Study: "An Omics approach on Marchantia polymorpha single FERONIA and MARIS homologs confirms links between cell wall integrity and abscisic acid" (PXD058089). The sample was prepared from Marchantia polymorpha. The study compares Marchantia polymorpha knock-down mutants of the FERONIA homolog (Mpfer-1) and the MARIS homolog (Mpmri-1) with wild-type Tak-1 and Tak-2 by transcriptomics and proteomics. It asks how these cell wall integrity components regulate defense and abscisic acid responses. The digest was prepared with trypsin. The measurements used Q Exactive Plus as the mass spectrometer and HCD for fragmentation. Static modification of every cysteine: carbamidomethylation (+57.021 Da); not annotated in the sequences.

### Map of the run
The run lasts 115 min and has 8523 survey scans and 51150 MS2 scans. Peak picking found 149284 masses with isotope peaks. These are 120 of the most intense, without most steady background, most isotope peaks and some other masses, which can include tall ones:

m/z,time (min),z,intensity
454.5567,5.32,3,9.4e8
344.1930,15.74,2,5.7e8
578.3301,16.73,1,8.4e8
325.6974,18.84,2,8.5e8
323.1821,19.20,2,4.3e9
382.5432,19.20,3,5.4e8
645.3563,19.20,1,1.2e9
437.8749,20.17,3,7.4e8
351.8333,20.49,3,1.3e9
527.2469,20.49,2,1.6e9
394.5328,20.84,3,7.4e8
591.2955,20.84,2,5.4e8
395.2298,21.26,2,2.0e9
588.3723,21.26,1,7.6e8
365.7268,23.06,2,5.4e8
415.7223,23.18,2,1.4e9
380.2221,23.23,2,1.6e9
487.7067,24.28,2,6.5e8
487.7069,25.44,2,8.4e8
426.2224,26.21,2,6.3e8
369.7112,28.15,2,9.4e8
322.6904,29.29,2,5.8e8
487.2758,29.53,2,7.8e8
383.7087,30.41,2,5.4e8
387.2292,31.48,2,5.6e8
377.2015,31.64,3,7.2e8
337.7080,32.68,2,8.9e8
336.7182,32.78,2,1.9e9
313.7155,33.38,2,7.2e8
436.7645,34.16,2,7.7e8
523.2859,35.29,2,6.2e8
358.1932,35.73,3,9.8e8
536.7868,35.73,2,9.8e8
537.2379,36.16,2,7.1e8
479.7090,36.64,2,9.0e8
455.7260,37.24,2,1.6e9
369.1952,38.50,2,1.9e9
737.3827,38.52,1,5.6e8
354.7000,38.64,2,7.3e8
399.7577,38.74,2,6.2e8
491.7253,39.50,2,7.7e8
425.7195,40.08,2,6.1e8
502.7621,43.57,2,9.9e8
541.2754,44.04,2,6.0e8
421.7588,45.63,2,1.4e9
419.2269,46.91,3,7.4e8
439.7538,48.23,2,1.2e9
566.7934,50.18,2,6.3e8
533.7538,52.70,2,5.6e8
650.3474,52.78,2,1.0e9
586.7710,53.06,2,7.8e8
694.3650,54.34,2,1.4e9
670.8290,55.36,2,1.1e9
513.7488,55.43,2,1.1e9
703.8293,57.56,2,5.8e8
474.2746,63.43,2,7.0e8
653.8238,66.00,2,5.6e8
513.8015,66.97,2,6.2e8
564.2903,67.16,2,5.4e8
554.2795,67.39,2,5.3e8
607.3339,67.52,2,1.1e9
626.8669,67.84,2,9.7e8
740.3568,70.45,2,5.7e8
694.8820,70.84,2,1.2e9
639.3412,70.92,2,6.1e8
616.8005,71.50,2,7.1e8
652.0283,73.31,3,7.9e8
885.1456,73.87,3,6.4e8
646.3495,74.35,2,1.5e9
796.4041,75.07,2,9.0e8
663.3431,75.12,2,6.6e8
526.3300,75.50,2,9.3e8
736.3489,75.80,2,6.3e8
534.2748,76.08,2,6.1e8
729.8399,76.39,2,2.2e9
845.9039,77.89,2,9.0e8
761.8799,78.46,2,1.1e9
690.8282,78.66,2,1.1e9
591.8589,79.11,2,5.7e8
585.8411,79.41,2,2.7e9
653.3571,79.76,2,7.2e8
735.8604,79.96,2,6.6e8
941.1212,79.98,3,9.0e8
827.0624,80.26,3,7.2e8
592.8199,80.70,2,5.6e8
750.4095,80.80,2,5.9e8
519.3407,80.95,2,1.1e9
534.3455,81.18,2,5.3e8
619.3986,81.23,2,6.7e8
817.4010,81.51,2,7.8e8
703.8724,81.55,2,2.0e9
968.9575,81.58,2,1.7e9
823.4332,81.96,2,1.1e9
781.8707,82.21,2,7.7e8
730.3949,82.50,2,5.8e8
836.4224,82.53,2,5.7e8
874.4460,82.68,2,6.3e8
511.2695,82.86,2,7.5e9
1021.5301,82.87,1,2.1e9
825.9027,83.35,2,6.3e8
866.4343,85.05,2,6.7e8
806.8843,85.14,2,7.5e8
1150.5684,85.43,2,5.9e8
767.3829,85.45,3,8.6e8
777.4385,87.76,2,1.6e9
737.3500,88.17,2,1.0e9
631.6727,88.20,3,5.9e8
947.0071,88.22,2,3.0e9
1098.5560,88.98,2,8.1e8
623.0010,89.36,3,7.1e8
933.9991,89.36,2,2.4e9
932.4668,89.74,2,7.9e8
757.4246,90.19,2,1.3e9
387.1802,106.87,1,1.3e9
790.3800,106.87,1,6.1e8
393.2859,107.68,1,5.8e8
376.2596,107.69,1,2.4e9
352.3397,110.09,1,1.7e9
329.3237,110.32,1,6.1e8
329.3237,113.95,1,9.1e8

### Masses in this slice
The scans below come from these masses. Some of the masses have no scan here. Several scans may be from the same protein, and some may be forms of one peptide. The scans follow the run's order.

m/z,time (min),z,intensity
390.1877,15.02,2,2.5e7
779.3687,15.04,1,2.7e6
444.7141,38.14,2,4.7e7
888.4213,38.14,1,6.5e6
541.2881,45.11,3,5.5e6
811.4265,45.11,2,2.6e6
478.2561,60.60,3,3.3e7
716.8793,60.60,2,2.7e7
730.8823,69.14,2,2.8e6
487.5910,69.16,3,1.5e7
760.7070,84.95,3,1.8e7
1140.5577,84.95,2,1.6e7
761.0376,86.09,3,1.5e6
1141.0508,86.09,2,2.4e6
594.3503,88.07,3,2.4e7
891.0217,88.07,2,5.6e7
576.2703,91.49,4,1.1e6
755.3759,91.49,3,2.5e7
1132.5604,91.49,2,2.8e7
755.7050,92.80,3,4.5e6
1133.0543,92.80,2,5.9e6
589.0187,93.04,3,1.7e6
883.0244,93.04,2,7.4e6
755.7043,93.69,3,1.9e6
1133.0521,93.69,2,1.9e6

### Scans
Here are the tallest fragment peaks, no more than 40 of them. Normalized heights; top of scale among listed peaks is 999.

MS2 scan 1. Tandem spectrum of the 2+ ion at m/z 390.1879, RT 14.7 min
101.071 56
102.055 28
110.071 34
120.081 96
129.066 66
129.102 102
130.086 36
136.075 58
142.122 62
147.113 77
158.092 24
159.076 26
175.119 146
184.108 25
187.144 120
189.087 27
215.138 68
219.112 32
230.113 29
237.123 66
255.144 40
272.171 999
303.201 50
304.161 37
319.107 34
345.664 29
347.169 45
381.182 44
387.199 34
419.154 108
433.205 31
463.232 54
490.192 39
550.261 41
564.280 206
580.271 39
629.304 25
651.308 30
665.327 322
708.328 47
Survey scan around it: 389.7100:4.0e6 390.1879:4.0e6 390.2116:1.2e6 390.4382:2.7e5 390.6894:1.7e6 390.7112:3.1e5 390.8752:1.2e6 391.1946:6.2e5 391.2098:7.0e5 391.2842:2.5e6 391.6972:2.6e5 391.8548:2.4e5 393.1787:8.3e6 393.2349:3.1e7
Explained peaks: {"y1+ +R": 175.119, "y2+ +P": 272.171, "y3+ +D": 387.199, "y4+ +Y": 550.261, "y5+ +T": 651.308, "y6+ +G": 708.328, "b2+ +AG": 129.066, "b3+ +T": 230.113, "y1-NH3+": 158.092, "y2-NH3+": 255.144, "y6-H2O++": 345.664, "b5-H2O+": 490.192, "a2+": 101.071, "p-H2O++": 381.182, "internal-GT": 159.076, "imm. Y": 136.075}
Match: AGTYDPR, 99%
Source protein: Malate dehydrogenase (AXG93_4905s1040, A0A176VHL4)

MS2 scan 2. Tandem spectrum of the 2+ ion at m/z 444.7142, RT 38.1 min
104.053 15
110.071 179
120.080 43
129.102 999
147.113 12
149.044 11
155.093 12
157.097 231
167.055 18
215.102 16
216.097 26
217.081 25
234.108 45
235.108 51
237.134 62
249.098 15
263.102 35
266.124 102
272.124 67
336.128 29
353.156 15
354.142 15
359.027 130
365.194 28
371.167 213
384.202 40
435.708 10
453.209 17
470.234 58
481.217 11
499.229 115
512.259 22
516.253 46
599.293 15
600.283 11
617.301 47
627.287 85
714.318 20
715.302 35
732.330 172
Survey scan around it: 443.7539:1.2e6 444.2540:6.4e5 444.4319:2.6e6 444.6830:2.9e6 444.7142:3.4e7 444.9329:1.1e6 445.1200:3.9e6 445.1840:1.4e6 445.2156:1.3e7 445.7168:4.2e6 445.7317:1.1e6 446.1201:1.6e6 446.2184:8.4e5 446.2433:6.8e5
Explained peaks: {"y2+ +QS": 234.108, "y3+ +H": 371.167, "y4+ +V": 470.234, "y5+ +F": 617.301, "y6+ +D": 732.330, "b2+ +GV": 157.097, "b3+ +D": 272.124, "y2-H2O+": 216.097, "y2-NH3+": 217.081, "y3-H2O+": 353.156, "y3-NH3+": 354.142, "y4-NH3+": 453.209, "y5-H2O+": 599.293, "y6-H2O+": 714.318, "y6-NH3+": 715.302, "a2+": 129.102, "p-H2O++": 435.708, "internal-VD": 215.102, "internal-DF-CO": 235.108, "internal-VH": 237.134, "internal-DF": 263.102, "internal-HQ": 266.124, "internal-VHQ": 365.194, "internal-FVH": 384.202, "internal-DFVH": 499.229, "internal-FVHQ": 512.259, "imm. H": 110.071, "imm. F": 120.080}
Match: GVDFVHQS, 99%
Source protein: Malate dehydrogenase (AXG93_4905s1040, A0A176VHL4)

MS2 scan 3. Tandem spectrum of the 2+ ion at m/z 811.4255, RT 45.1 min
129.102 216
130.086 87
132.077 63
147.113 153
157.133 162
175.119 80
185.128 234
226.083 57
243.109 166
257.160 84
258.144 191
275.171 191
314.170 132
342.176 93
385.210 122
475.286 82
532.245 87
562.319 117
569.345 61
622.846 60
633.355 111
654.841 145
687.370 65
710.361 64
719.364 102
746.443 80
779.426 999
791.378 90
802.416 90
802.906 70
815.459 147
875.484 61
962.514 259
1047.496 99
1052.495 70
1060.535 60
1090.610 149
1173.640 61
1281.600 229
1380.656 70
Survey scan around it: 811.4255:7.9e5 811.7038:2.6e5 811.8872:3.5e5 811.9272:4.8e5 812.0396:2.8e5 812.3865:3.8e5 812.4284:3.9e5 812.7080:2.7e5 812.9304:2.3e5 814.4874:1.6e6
Explained peaks: {"y1+ +K": 147.113, "y2+ +Q": 275.171, "y4+ +SI": 475.286, "y5+ +S": 562.319, "y6+ +A": 633.355, "y7+ +L": 746.443, "y8+ +E": 875.484, "y9+ +S": 962.514, "y10+ +K": 1090.610, "y12++ +AM[Oxidation]": 654.841, "y13++ +E": 719.364, "b2+ +AL": 185.128, "b3+ +E": 314.170, "b4+ +A": 385.210, "b5+ +M[Oxidation]": 532.245, "b10+": 1060.535, "y1-H2O+": 129.102, "y1-NH3+": 130.086, "y2-H2O+": 257.160, "y2-NH3+": 258.144, "y11-CH4SO+": 1173.640, "y12-CH4SO++": 622.846, "y13-CH4SO++": 687.370, "y13-H2O++": 710.361, "a2+": 157.133, "p-CH4SO++": 779.426, "p-H2O++": 802.416, "p-NH3++": 802.906}
Match: ALEAM[Oxidation]KSELASSIQK, 99%
Source protein: Malate dehydrogenase (AXG93_4905s1040, A0A176VHL4)
Probable co-eluting peptide: NQVSFQQYNNQPR/2 at m/z 811.89, with y1+ 175.119, b2+ 243.109, b3+ 342.176, y6+ 791.378, y8+ 1047.496, y10+ 1281.600, y11+ 1380.656

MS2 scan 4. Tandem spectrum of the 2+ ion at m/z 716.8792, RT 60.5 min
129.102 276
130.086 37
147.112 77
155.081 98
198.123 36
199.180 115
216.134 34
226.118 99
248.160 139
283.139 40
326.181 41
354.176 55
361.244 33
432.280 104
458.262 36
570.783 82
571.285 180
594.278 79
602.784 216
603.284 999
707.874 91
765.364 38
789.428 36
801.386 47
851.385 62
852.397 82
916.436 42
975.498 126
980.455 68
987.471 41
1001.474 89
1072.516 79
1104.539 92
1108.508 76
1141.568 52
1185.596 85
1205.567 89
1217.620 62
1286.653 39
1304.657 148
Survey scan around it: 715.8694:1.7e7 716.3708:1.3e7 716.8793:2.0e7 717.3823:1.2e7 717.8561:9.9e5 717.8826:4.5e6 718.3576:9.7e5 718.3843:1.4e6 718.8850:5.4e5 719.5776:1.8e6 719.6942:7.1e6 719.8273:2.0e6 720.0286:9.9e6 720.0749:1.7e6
Explained peaks: {"y1+ +K": 147.112, "y2+ +T": 248.160, "y3+ +L": 361.244, "y4+ +A": 432.280, "y7+ +ELD": 789.428, "y9+ +GE": 975.498, "y10+ +E": 1104.539, "y11+ +L": 1217.620, "y12+ +S": 1304.657, "b2+ +KS": 216.134, "b4+ +LE": 458.262, "b9+": 1001.474, "b10+ +A": 1072.516, "b11+ +L": 1185.596, "b12+ +T": 1286.653, "y1-H2O+": 129.102, "y1-NH3+": 130.086, "b2-H2O+": 198.123, "p-H2O++": 707.874}
Match: KSLEGEELDALTK, 99%
Source protein: Malate dehydrogenase (AXG93_4905s1040, A0A176VHL4)

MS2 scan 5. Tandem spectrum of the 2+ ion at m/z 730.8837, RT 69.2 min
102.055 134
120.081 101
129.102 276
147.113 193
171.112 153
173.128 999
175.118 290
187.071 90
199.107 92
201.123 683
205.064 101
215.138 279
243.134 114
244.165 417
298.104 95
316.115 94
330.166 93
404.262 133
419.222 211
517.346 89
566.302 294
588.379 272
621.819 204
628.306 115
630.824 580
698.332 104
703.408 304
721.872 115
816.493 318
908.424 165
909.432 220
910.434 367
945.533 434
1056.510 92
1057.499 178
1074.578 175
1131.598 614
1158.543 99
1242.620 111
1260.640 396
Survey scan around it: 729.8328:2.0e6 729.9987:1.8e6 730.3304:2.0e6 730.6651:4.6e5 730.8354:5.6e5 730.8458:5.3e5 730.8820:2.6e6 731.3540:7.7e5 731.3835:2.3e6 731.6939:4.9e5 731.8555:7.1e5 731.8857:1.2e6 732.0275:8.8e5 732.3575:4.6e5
Explained peaks: {"y1+ +R": 175.118, "y3+ +TK": 404.262, "y4+ +L": 517.346, "y5+ +A": 588.379, "y6+ +D": 703.408, "y7+ +L": 816.493, "y8+ +E": 945.533, "y9+ +E": 1074.578, "y10+ +G": 1131.598, "y10++": 566.302, "y11+ +E": 1260.640, "y11++": 630.824, "b2+ +SL": 201.123, "b3+ +E": 330.166, "b10+": 1057.499, "b11+ +T": 1158.543, "y11-H2O+": 1242.620, "y11-H2O++": 621.819, "a2+": 173.128, "p-H2O++": 721.872, "internal-EG": 187.071, "internal-LT": 215.138, "internal-LE": 243.134, "internal-EGE-H2O": 298.104, "internal-EGE": 316.115, "imm. E": 102.055}
Match: SLEGEELDALTKR, 99%
Source protein: Malate dehydrogenase (AXG93_4905s1040, A0A176VHL4)

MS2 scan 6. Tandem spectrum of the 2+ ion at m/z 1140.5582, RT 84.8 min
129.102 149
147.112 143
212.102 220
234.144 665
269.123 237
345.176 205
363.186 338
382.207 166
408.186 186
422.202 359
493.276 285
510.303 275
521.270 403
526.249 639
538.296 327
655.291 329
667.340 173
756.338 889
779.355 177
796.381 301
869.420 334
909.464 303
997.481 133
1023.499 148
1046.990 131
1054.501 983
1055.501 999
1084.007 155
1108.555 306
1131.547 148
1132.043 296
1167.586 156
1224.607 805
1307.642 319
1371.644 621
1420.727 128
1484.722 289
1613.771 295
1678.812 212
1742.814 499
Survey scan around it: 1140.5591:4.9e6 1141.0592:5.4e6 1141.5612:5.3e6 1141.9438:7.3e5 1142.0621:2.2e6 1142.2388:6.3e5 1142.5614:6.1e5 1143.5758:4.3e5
Explained peaks: {"y1+ +K": 147.112, "y2+ +S": 234.144, "y3+ +E": 363.186, "y4+ +Y": 526.249, "y5+ +E": 655.291, "y6+ +T": 756.338, "y7+ +I": 869.420, "y8+ +Q": 997.481, "y9+ +G": 1054.501, "y10+ +L": 1167.586, "y11+ +G": 1224.607, "y12+ +M[Oxidation]": 1371.644, "y13+ +I": 1484.722, "y14+ +E": 1613.771, "y15+ +E": 1742.814, "y19++": 1055.501, "y20++ +G": 1084.007, "b4+": 382.207, "b6+ +GV": 538.296, "b7+ +E": 667.340, "b8+ +E": 796.381, "b9+ +I": 909.464, "y1-H2O+": 129.102, "y3-H2O+": 345.176, "y12-CH4SO+": 1307.642, "y13-CH4SO+": 1420.727, "y15-CH4SO+": 1678.812, "y19-CH4SO++": 1023.499, "y19-NH3++": 1046.990, "b5-NH3+": 422.202, "b6-NH3+": 521.270, "b8-NH3+": 779.355, "a6+": 510.303, "p-CH4SO++": 1108.555, "p-H2O++": 1131.547, "p-NH3++": 1132.043, "internal-PN": 212.102, "internal-GPN": 269.123}
Match: LGPNGVEEIM[Oxidation]GLGQITEYESK, 99%
Source protein: Malate dehydrogenase (AXG93_4905s1040, A0A176VHL4)

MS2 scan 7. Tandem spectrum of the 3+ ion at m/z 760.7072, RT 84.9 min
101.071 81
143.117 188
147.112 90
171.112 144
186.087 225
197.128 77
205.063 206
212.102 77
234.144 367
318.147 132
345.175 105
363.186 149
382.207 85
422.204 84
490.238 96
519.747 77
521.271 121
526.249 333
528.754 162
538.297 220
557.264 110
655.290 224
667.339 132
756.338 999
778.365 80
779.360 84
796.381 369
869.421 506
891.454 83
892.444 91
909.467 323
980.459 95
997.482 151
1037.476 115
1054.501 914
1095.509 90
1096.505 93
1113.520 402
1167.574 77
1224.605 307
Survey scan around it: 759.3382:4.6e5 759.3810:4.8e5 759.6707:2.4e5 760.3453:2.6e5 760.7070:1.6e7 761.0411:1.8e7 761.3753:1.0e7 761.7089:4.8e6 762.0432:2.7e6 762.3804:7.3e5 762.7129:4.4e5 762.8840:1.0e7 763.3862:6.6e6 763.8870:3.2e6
Same neutral mass as scan 6, at another charge and at about the same time. Recurring here: that scan's y4+, y5+, y6+, y7+, y8+, y9+, y10+ and y11+.
Explained peaks: {"y1+ +K": 147.112, "y2+ +S": 234.144, "y3+ +E": 363.186, "y4+ +Y": 526.249, "y5+ +E": 655.290, "y6+ +T": 756.338, "y7+ +I": 869.421, "y8+ +Q": 997.482, "y9+ +G": 1054.501, "y10+ +L": 1167.574, "y11+ +G": 1224.605, "b2+ +LG": 171.112, "b4+ +PN": 382.207, "b6+ +GV": 538.297, "b7+ +E": 667.339, "b8+ +E": 796.381, "b9+ +I": 909.467, "b11+ +M[Oxidation]G": 1113.520, "y3-H2O+": 345.175, "y8-NH3+": 980.459, "y8-H2O++": 490.238, "y9-NH3+": 1037.476, "b5-NH3+": 422.204, "b6-NH3+": 521.271, "b8-H2O+": 778.365, "b8-NH3+": 779.360, "b9-H2O+": 891.454, "b9-NH3+": 892.444, "b11-H2O+": 1095.509, "a2+": 143.117, "internal-GQ": 186.087, "internal-M[Oxidation]G": 205.063, "internal-PN": 212.102, "internal-IM[Oxidation]G": 318.147, "imm. Q": 101.071, "b11-H2O+ 13C": 1096.505}
Match: LGPNGVEEIM[Oxidation]GLGQITEYESK, 99%
Source protein: Malate dehydrogenase (AXG93_4905s1040, A0A176VHL4)

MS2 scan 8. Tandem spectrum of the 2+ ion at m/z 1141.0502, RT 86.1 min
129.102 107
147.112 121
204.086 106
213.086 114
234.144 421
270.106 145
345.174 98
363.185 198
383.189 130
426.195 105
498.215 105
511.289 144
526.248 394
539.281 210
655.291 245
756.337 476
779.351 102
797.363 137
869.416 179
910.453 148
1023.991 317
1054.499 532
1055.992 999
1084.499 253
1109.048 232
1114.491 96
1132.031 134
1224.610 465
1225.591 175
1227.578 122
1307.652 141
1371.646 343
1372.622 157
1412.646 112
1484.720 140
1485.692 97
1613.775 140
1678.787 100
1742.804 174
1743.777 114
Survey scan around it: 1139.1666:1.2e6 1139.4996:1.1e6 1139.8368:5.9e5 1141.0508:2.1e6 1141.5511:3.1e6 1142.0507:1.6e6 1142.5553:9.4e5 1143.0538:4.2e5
Compared with scan 6, this peptide measures about 0.98 Da heavier. Shared peaks include scan 6's y6+, y7+, y9+, y11+, y12+, y13+, y14+ and y15+. Shifted by that mass, divided by the ion's charge: scan 6's b4+ to 383.189, b6+ to 539.281, b8+ to 797.363, b9+ to 910.453, y19++ to 1055.992.
Explained peaks: {"y1+ +K": 147.112, "y2+ +S": 234.144, "y3+ +E": 363.185, "y4+ +Y": 526.248, "y5+ +E": 655.291, "y6+ +T": 756.337, "y7+ +I": 869.416, "y9+ +GQ": 1054.499, "y11+ +GL": 1224.610, "y12+ +M[Oxidation]": 1371.646, "y13+ +I": 1484.720, "y14+ +E": 1613.775, "y15+ +E": 1742.804, "y19++": 1055.992, "y20++ +G": 1084.499, "b4+": 383.189, "b6+ +GV": 539.281, "b8+ +EE": 797.363, "b9+ +I": 910.453, "b11+ +M[Oxidation]G": 1114.491, "b12+ +L": 1227.578, "b14+ +GQ": 1412.646, "y1-H2O+": 129.102, "y3-H2O+": 345.174, "y19-CH4SO++": 1023.991, "b8-H2O+": 779.351, "p-CH4SO++": 1109.048, "p-H2O++": 1132.031, "internal-PN[Deamidated]": 213.086, "internal-GPN[Deamidated]": 270.106, "internal-PN[Deamidated]GVE": 498.215}
Match: LGPN[Deamidated]GVEEIM[Oxidation]GLGQITEYESK, 98%
Source protein: Malate dehydrogenase (AXG93_4905s1040, A0A176VHL4)

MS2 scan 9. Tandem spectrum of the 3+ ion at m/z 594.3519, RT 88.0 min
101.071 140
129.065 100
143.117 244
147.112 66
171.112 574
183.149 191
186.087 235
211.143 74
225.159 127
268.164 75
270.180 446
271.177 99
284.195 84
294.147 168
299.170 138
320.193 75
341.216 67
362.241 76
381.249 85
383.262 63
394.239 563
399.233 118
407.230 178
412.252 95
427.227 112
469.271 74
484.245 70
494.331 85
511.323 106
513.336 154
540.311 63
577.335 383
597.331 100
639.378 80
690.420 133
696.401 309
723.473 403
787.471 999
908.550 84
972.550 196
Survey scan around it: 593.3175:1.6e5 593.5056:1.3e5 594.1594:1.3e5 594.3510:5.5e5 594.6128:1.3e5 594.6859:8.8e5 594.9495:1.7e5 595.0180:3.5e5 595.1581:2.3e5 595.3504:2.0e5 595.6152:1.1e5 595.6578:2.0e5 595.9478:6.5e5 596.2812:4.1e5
Explained peaks: {"y1+ +K": 147.112, "y2+ +M[Oxidation]": 294.147, "y3+ +L": 407.230, "y5+ +GL": 577.335, "y6+ +L": 690.420, "y7+ +P": 787.471, "y7++": 394.239, "y9+ +GQ": 972.550, "b2+ +VA": 171.112, "b3+ +V": 270.180, "b4+ +L": 383.262, "b6+ +GA": 511.323, "b8+ +AG": 639.378, "b9+ +G": 696.401, "y5-CH4SO+": 513.336, "y7-CH4SO+": 723.473, "y7-CH4SO++": 362.241, "y9-CH4SO+": 908.550, "a2+": 143.117, "internal-GA": 129.065, "internal-PL-CO": 183.149, "internal-GQ": 186.087, "internal-PL": 211.143, "internal-PLG": 268.164, "internal-AVL": 284.195, "internal-IGQ": 299.170, "internal-AVLG": 341.216, "internal-PLGL": 381.249, "internal-PLGLL": 494.331, "imm. Q": 101.071}
Match: VAVLGAAGGIGQPLGLLM[Oxidation]K, 99%
Source protein: Malate dehydrogenase (AXG93_4905s1040, A0A176VHL4)

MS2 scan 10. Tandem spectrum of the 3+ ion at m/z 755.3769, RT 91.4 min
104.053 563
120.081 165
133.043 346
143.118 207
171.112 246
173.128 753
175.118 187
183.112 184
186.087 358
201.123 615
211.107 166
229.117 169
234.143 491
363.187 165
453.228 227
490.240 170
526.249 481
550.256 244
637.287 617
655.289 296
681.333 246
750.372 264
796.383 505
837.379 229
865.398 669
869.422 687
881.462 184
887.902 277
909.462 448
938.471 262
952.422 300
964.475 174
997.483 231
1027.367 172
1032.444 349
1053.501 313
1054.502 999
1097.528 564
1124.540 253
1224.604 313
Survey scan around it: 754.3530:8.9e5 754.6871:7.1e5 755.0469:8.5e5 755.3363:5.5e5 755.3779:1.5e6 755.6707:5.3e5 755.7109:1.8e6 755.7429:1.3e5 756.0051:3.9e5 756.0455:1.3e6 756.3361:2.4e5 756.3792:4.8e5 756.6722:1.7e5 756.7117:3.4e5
Against scan 7, the neutral mass is about 15.99 Da lighter. The peaks in common include that scan's y2+, y3+, y4+, y5+, y7+, y8+, y9+ and y11+. Moved by the same mass: scan 7's b11+ to 1097.528.
Explained peaks: {"y2+ +SK": 234.143, "y3+ +E": 363.187, "y4+ +Y": 526.249, "y5+ +E": 655.289, "y7+ +IT": 869.422, "y8+ +Q": 997.483, "y9+ +G": 1054.502, "y11+ +GL": 1224.604, "b2+ +LG": 171.112, "b8+": 796.383, "b9+ +I": 909.462, "b11+ +MG": 1097.528, "y5-H2O+": 637.287, "y8-H2O++": 490.240, "a2+": 143.118, "internal-GQ": 186.087, "internal-VE-CO": 201.123, "internal-VE-H2O": 211.107, "internal-VE": 229.117, "imm. M": 104.053}
Match: LGPNGVEEIMGLGQITEYESK, 99%
Source protein: Malate dehydrogenase (AXG93_4905s1040, A0A176VHL4)

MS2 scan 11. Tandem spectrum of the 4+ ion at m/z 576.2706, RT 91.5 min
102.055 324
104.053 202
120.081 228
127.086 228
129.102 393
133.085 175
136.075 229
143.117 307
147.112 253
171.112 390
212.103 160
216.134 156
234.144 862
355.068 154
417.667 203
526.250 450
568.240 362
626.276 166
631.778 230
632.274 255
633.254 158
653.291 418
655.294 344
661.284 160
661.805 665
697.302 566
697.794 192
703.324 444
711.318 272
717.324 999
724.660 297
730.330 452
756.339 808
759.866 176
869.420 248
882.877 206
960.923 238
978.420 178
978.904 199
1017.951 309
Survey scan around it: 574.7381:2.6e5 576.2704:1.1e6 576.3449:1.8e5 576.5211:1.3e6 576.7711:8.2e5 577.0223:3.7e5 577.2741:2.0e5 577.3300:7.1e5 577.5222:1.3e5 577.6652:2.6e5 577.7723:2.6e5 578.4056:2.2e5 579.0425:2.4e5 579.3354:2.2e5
Explained peaks: nothing assigned
Match: none found

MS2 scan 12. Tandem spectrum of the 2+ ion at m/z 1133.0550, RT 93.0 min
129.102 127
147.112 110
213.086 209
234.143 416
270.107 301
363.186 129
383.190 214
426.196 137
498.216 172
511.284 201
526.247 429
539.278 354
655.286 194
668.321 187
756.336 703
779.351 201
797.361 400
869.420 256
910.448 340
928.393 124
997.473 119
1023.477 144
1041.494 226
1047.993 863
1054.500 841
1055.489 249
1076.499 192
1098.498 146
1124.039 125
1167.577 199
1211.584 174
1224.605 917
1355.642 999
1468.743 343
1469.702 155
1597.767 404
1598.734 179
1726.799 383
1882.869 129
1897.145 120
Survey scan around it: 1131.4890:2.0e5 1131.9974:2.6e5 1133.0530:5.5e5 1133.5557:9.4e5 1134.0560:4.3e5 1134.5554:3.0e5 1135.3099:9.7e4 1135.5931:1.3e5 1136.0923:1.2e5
Against scan 10, the neutral mass is about 0.99 Da heavier. Shared peaks include that scan's y2+, y3+, y4+, y5+, y7+, y8+, y9+ and y11+. Moved by the same mass: that scan's b8+ to 797.361, b9+ to 910.448, b11+ to 1098.498.
Explained peaks: {"y1+ +K": 147.112, "y2+ +S": 234.143, "y3+ +E": 363.186, "y4+ +Y": 526.247, "y5+ +E": 655.286, "y6+ +T": 756.336, "y7+ +I": 869.420, "y8+ +Q": 997.473, "y9+ +G": 1054.500, "y10+ +L": 1167.577, "y11+ +G": 1224.605, "y12+ +M": 1355.642, "y13+ +I": 1468.743, "y14+ +E": 1597.767, "y15+ +E": 1726.799, "y19++": 1047.993, "y20++ +G": 1076.499, "b4+": 383.190, "b6+ +GV": 539.278, "b7+ +E": 668.321, "b8+ +E": 797.361, "b9+ +I": 910.448, "b10+ +M": 1041.494, "b11+ +G": 1098.498, "b12+ +L": 1211.584, "y1-H2O+": 129.102, "b8-H2O+": 779.351, "b10-H2O+": 1023.477, "a6+": 511.284, "p-H2O++": 1124.039, "internal-PN[Deamidated]": 213.086, "internal-GPN[Deamidated]": 270.107, "internal-PN[Deamidated]GVE": 498.216}
Match: LGPN[Deamidated]GVEEIMGLGQITEYESK, 98%
Source protein: Malate dehydrogenase (AXG93_4905s1040, A0A176VHL4)

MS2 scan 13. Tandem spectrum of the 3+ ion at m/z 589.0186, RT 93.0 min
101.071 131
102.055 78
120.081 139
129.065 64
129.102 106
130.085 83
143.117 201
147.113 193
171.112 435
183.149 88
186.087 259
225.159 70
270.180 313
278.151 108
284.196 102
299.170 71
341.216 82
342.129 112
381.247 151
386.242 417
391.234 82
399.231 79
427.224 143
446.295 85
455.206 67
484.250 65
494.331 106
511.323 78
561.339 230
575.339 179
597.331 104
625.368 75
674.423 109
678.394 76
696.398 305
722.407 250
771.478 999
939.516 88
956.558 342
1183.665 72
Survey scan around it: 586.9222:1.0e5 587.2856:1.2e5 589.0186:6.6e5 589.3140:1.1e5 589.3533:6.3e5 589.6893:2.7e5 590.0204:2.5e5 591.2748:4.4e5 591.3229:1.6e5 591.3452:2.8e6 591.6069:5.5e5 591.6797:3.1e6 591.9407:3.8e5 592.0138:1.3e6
Compared with scan 9, the neutral mass is about 16.00 Da lighter. Shared peaks include that scan's b2+, b3+, b6+, b9+ and y1+. Moved by the same mass: that scan's y2+ to 278.151, y3+ to 391.234, y5+ to 561.339, y6+ to 674.423, y7+ to 771.478.
Explained peaks: {"y1+ +K": 147.113, "y2+ +M": 278.151, "y3+ +L": 391.234, "y5+ +GL": 561.339, "y6+ +L": 674.423, "y7+ +P": 771.478, "y7++": 386.242, "y9+ +GQ": 956.558, "b2+ +VA": 171.112, "b3+ +V": 270.180, "b6+ +LGA": 511.323, "b9+ +AGG": 696.398, "y1-H2O+": 129.102, "y1-NH3+": 130.085, "b9-H2O+": 678.394, "a2+": 143.117, "internal-GA": 129.065, "internal-GQ": 186.087, "internal-AVL": 284.196, "internal-IGQ": 299.170, "internal-AVLG": 341.216, "internal-PLGL": 381.247, "internal-PLGLL": 494.331, "internal-PLGLLM": 625.368, "imm. Q": 101.071}
Match: VAVLGAAGGIGQPLGLLMK, 99%
Source protein: Malate dehydrogenase (AXG93_4905s1040, A0A176VHL4)

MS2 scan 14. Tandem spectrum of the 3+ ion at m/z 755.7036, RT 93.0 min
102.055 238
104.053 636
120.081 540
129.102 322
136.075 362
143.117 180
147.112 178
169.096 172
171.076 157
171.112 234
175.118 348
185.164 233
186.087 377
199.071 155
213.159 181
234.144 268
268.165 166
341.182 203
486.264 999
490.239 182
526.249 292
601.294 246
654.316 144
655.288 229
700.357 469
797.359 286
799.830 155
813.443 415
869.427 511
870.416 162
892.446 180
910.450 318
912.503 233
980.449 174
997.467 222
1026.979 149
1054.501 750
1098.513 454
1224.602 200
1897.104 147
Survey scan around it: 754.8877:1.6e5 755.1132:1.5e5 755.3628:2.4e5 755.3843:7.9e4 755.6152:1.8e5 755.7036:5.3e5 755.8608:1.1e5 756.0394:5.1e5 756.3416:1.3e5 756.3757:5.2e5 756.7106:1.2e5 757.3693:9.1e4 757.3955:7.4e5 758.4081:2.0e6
Same neutral mass as scan 12, at another charge and at about the same time. Shared peaks include scan 12's b11+, y1+, y2+, y4+, y5+, y7+, y9+ and y11+.
Explained peaks: {"y1+ +K": 147.112, "y2+ +S": 234.144, "y4+ +YE": 526.249, "y5+ +E": 655.288, "y7+ +IT": 869.427, "y9+ +GQ": 1054.501, "y11+ +GL": 1224.602, "b2+ +LG": 171.112, "b3+ +P": 268.165, "b8+": 797.359, "b9+ +I": 910.450, "b11+ +MG": 1098.513, "y1-H2O+": 129.102, "y8-NH3+": 980.449, "y8-H2O++": 490.239, "b9-H2O+": 892.446, "a2+": 143.117, "internal-GQ": 186.087, "imm. E": 102.055, "imm. M": 104.053, "imm. Y": 136.075}
Match: LGPN[Deamidated]GVEEIMGLGQITEYESK, 90%
Source protein: Malate dehydrogenase (AXG93_4905s1040, A0A176VHL4)

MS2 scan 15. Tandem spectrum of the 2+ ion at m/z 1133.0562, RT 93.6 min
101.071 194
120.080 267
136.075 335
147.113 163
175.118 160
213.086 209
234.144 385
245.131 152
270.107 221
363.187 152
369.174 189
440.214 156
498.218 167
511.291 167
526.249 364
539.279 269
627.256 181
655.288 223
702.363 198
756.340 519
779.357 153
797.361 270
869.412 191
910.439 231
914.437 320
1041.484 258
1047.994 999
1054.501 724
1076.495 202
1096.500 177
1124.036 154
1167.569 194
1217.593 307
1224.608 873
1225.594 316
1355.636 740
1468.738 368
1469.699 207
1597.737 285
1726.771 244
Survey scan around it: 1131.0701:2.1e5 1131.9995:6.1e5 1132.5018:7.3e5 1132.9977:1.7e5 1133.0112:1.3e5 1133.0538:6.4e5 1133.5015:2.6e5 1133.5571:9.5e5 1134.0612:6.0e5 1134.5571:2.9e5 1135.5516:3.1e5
The same precursor as scan 12. Recurring here: scan 12's y7+, y9+, y10+, y11+, y12+, y13+, y19++ and y20++.
Explained peaks: {"y1+ +K": 147.113, "y2+ +S": 234.144, "y3+ +E": 363.187, "y4+ +Y": 526.249, "y5+ +E": 655.288, "y6+ +T": 756.340, "y7+ +I": 869.412, "y9+ +GQ": 1054.501, "y10+ +L": 1167.569, "y11+ +G": 1224.608, "y12+ +M": 1355.636, "y13+ +I": 1468.738, "y19++": 1047.994, "y20++ +G": 1076.495, "b5+": 440.214, "b6+ +V": 539.279, "b8+ +EE": 797.361, "b9+ +I": 910.439, "b10+ +M": 1041.484, "b8-H2O+": 779.357, "p-H2O++": 1124.036, "internal-PN[Deamidated]": 213.086, "internal-IM": 245.131, "internal-GPN[Deamidated]": 270.107, "internal-PN[Deamidated]GV": 369.174, "internal-PN[Deamidated]GVE": 498.218, "internal-PN[Deamidated]GVEE": 627.256, "imm. Q": 101.071, "imm. Y": 136.075}
Match: LGPN[Deamidated]GVEEIMGLGQITEYESK, 95%
Source protein: Malate dehydrogenase (AXG93_4905s1040, A0A176VHL4)

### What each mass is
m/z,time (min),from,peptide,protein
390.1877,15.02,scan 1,AGTYDPR,Malate dehydrogenase (A0A176VHL4)
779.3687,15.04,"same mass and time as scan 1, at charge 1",AGTYDPR,Malate dehydrogenase (A0A176VHL4)
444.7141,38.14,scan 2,GVDFVHQS,Malate dehydrogenase (A0A176VHL4)
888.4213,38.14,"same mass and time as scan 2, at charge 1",GVDFVHQS,Malate dehydrogenase (A0A176VHL4)
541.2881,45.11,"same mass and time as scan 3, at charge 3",ALEAM[Oxidation]KSELASSIQK,Malate dehydrogenase (A0A176VHL4)
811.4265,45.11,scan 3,ALEAM[Oxidation]KSELASSIQK,Malate dehydrogenase (A0A176VHL4)
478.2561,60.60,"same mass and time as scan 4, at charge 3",KSLEGEELDALTK,Malate dehydrogenase (A0A176VHL4)
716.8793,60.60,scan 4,KSLEGEELDALTK,Malate dehydrogenase (A0A176VHL4)
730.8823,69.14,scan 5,SLEGEELDALTKR,Malate dehydrogenase (A0A176VHL4)
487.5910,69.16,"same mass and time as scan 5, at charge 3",SLEGEELDALTKR,Malate dehydrogenase (A0A176VHL4)
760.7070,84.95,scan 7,LGPNGVEEIM[Oxidation]GLGQITEYESK,Malate dehydrogenase (A0A176VHL4)
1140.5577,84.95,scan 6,LGPNGVEEIM[Oxidation]GLGQITEYESK,Malate dehydrogenase (A0A176VHL4)
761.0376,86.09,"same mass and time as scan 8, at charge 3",LGPN[Deamidated]GVEEIM[Oxidation]GLGQITEYESK,Malate dehydrogenase (A0A176VHL4)
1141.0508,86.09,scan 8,LGPN[Deamidated]GVEEIM[Oxidation]GLGQITEYESK,Malate dehydrogenase (A0A176VHL4)
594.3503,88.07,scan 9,VAVLGAAGGIGQPLGLLM[Oxidation]K,Malate dehydrogenase (A0A176VHL4)
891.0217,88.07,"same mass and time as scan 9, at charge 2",VAVLGAAGGIGQPLGLLM[Oxidation]K,Malate dehydrogenase (A0A176VHL4)
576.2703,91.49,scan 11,unassigned,-
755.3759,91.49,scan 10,LGPNGVEEIMGLGQITEYESK,Malate dehydrogenase (A0A176VHL4)
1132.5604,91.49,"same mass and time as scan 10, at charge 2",LGPNGVEEIMGLGQITEYESK,Malate dehydrogenase (A0A176VHL4)
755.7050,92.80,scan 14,LGPN[Deamidated]GVEEIMGLGQITEYESK,Malate dehydrogenase (A0A176VHL4)
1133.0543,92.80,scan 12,LGPN[Deamidated]GVEEIMGLGQITEYESK,Malate dehydrogenase (A0A176VHL4)
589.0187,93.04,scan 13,VAVLGAAGGIGQPLGLLMK,Malate dehydrogenase (A0A176VHL4)
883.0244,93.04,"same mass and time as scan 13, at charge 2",VAVLGAAGGIGQPLGLLMK,Malate dehydrogenase (A0A176VHL4)
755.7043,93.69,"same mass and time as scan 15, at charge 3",LGPN[Deamidated]GVEEIMGLGQITEYESK,Malate dehydrogenase (A0A176VHL4)
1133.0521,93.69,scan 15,LGPN[Deamidated]GVEEIMGLGQITEYESK,Malate dehydrogenase (A0A176VHL4)

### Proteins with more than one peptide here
- Scans 1, 2, 3, 4, 5, 6, 7, 8, 9, 10, 12, 13, 14 and 15: 7 peptides of Malate dehydrogenase (AXG93_4905s1040, A0A176VHL4). These scans cover residues 37-55, 168-174, 226-239 and 305-348 of its 348 residues.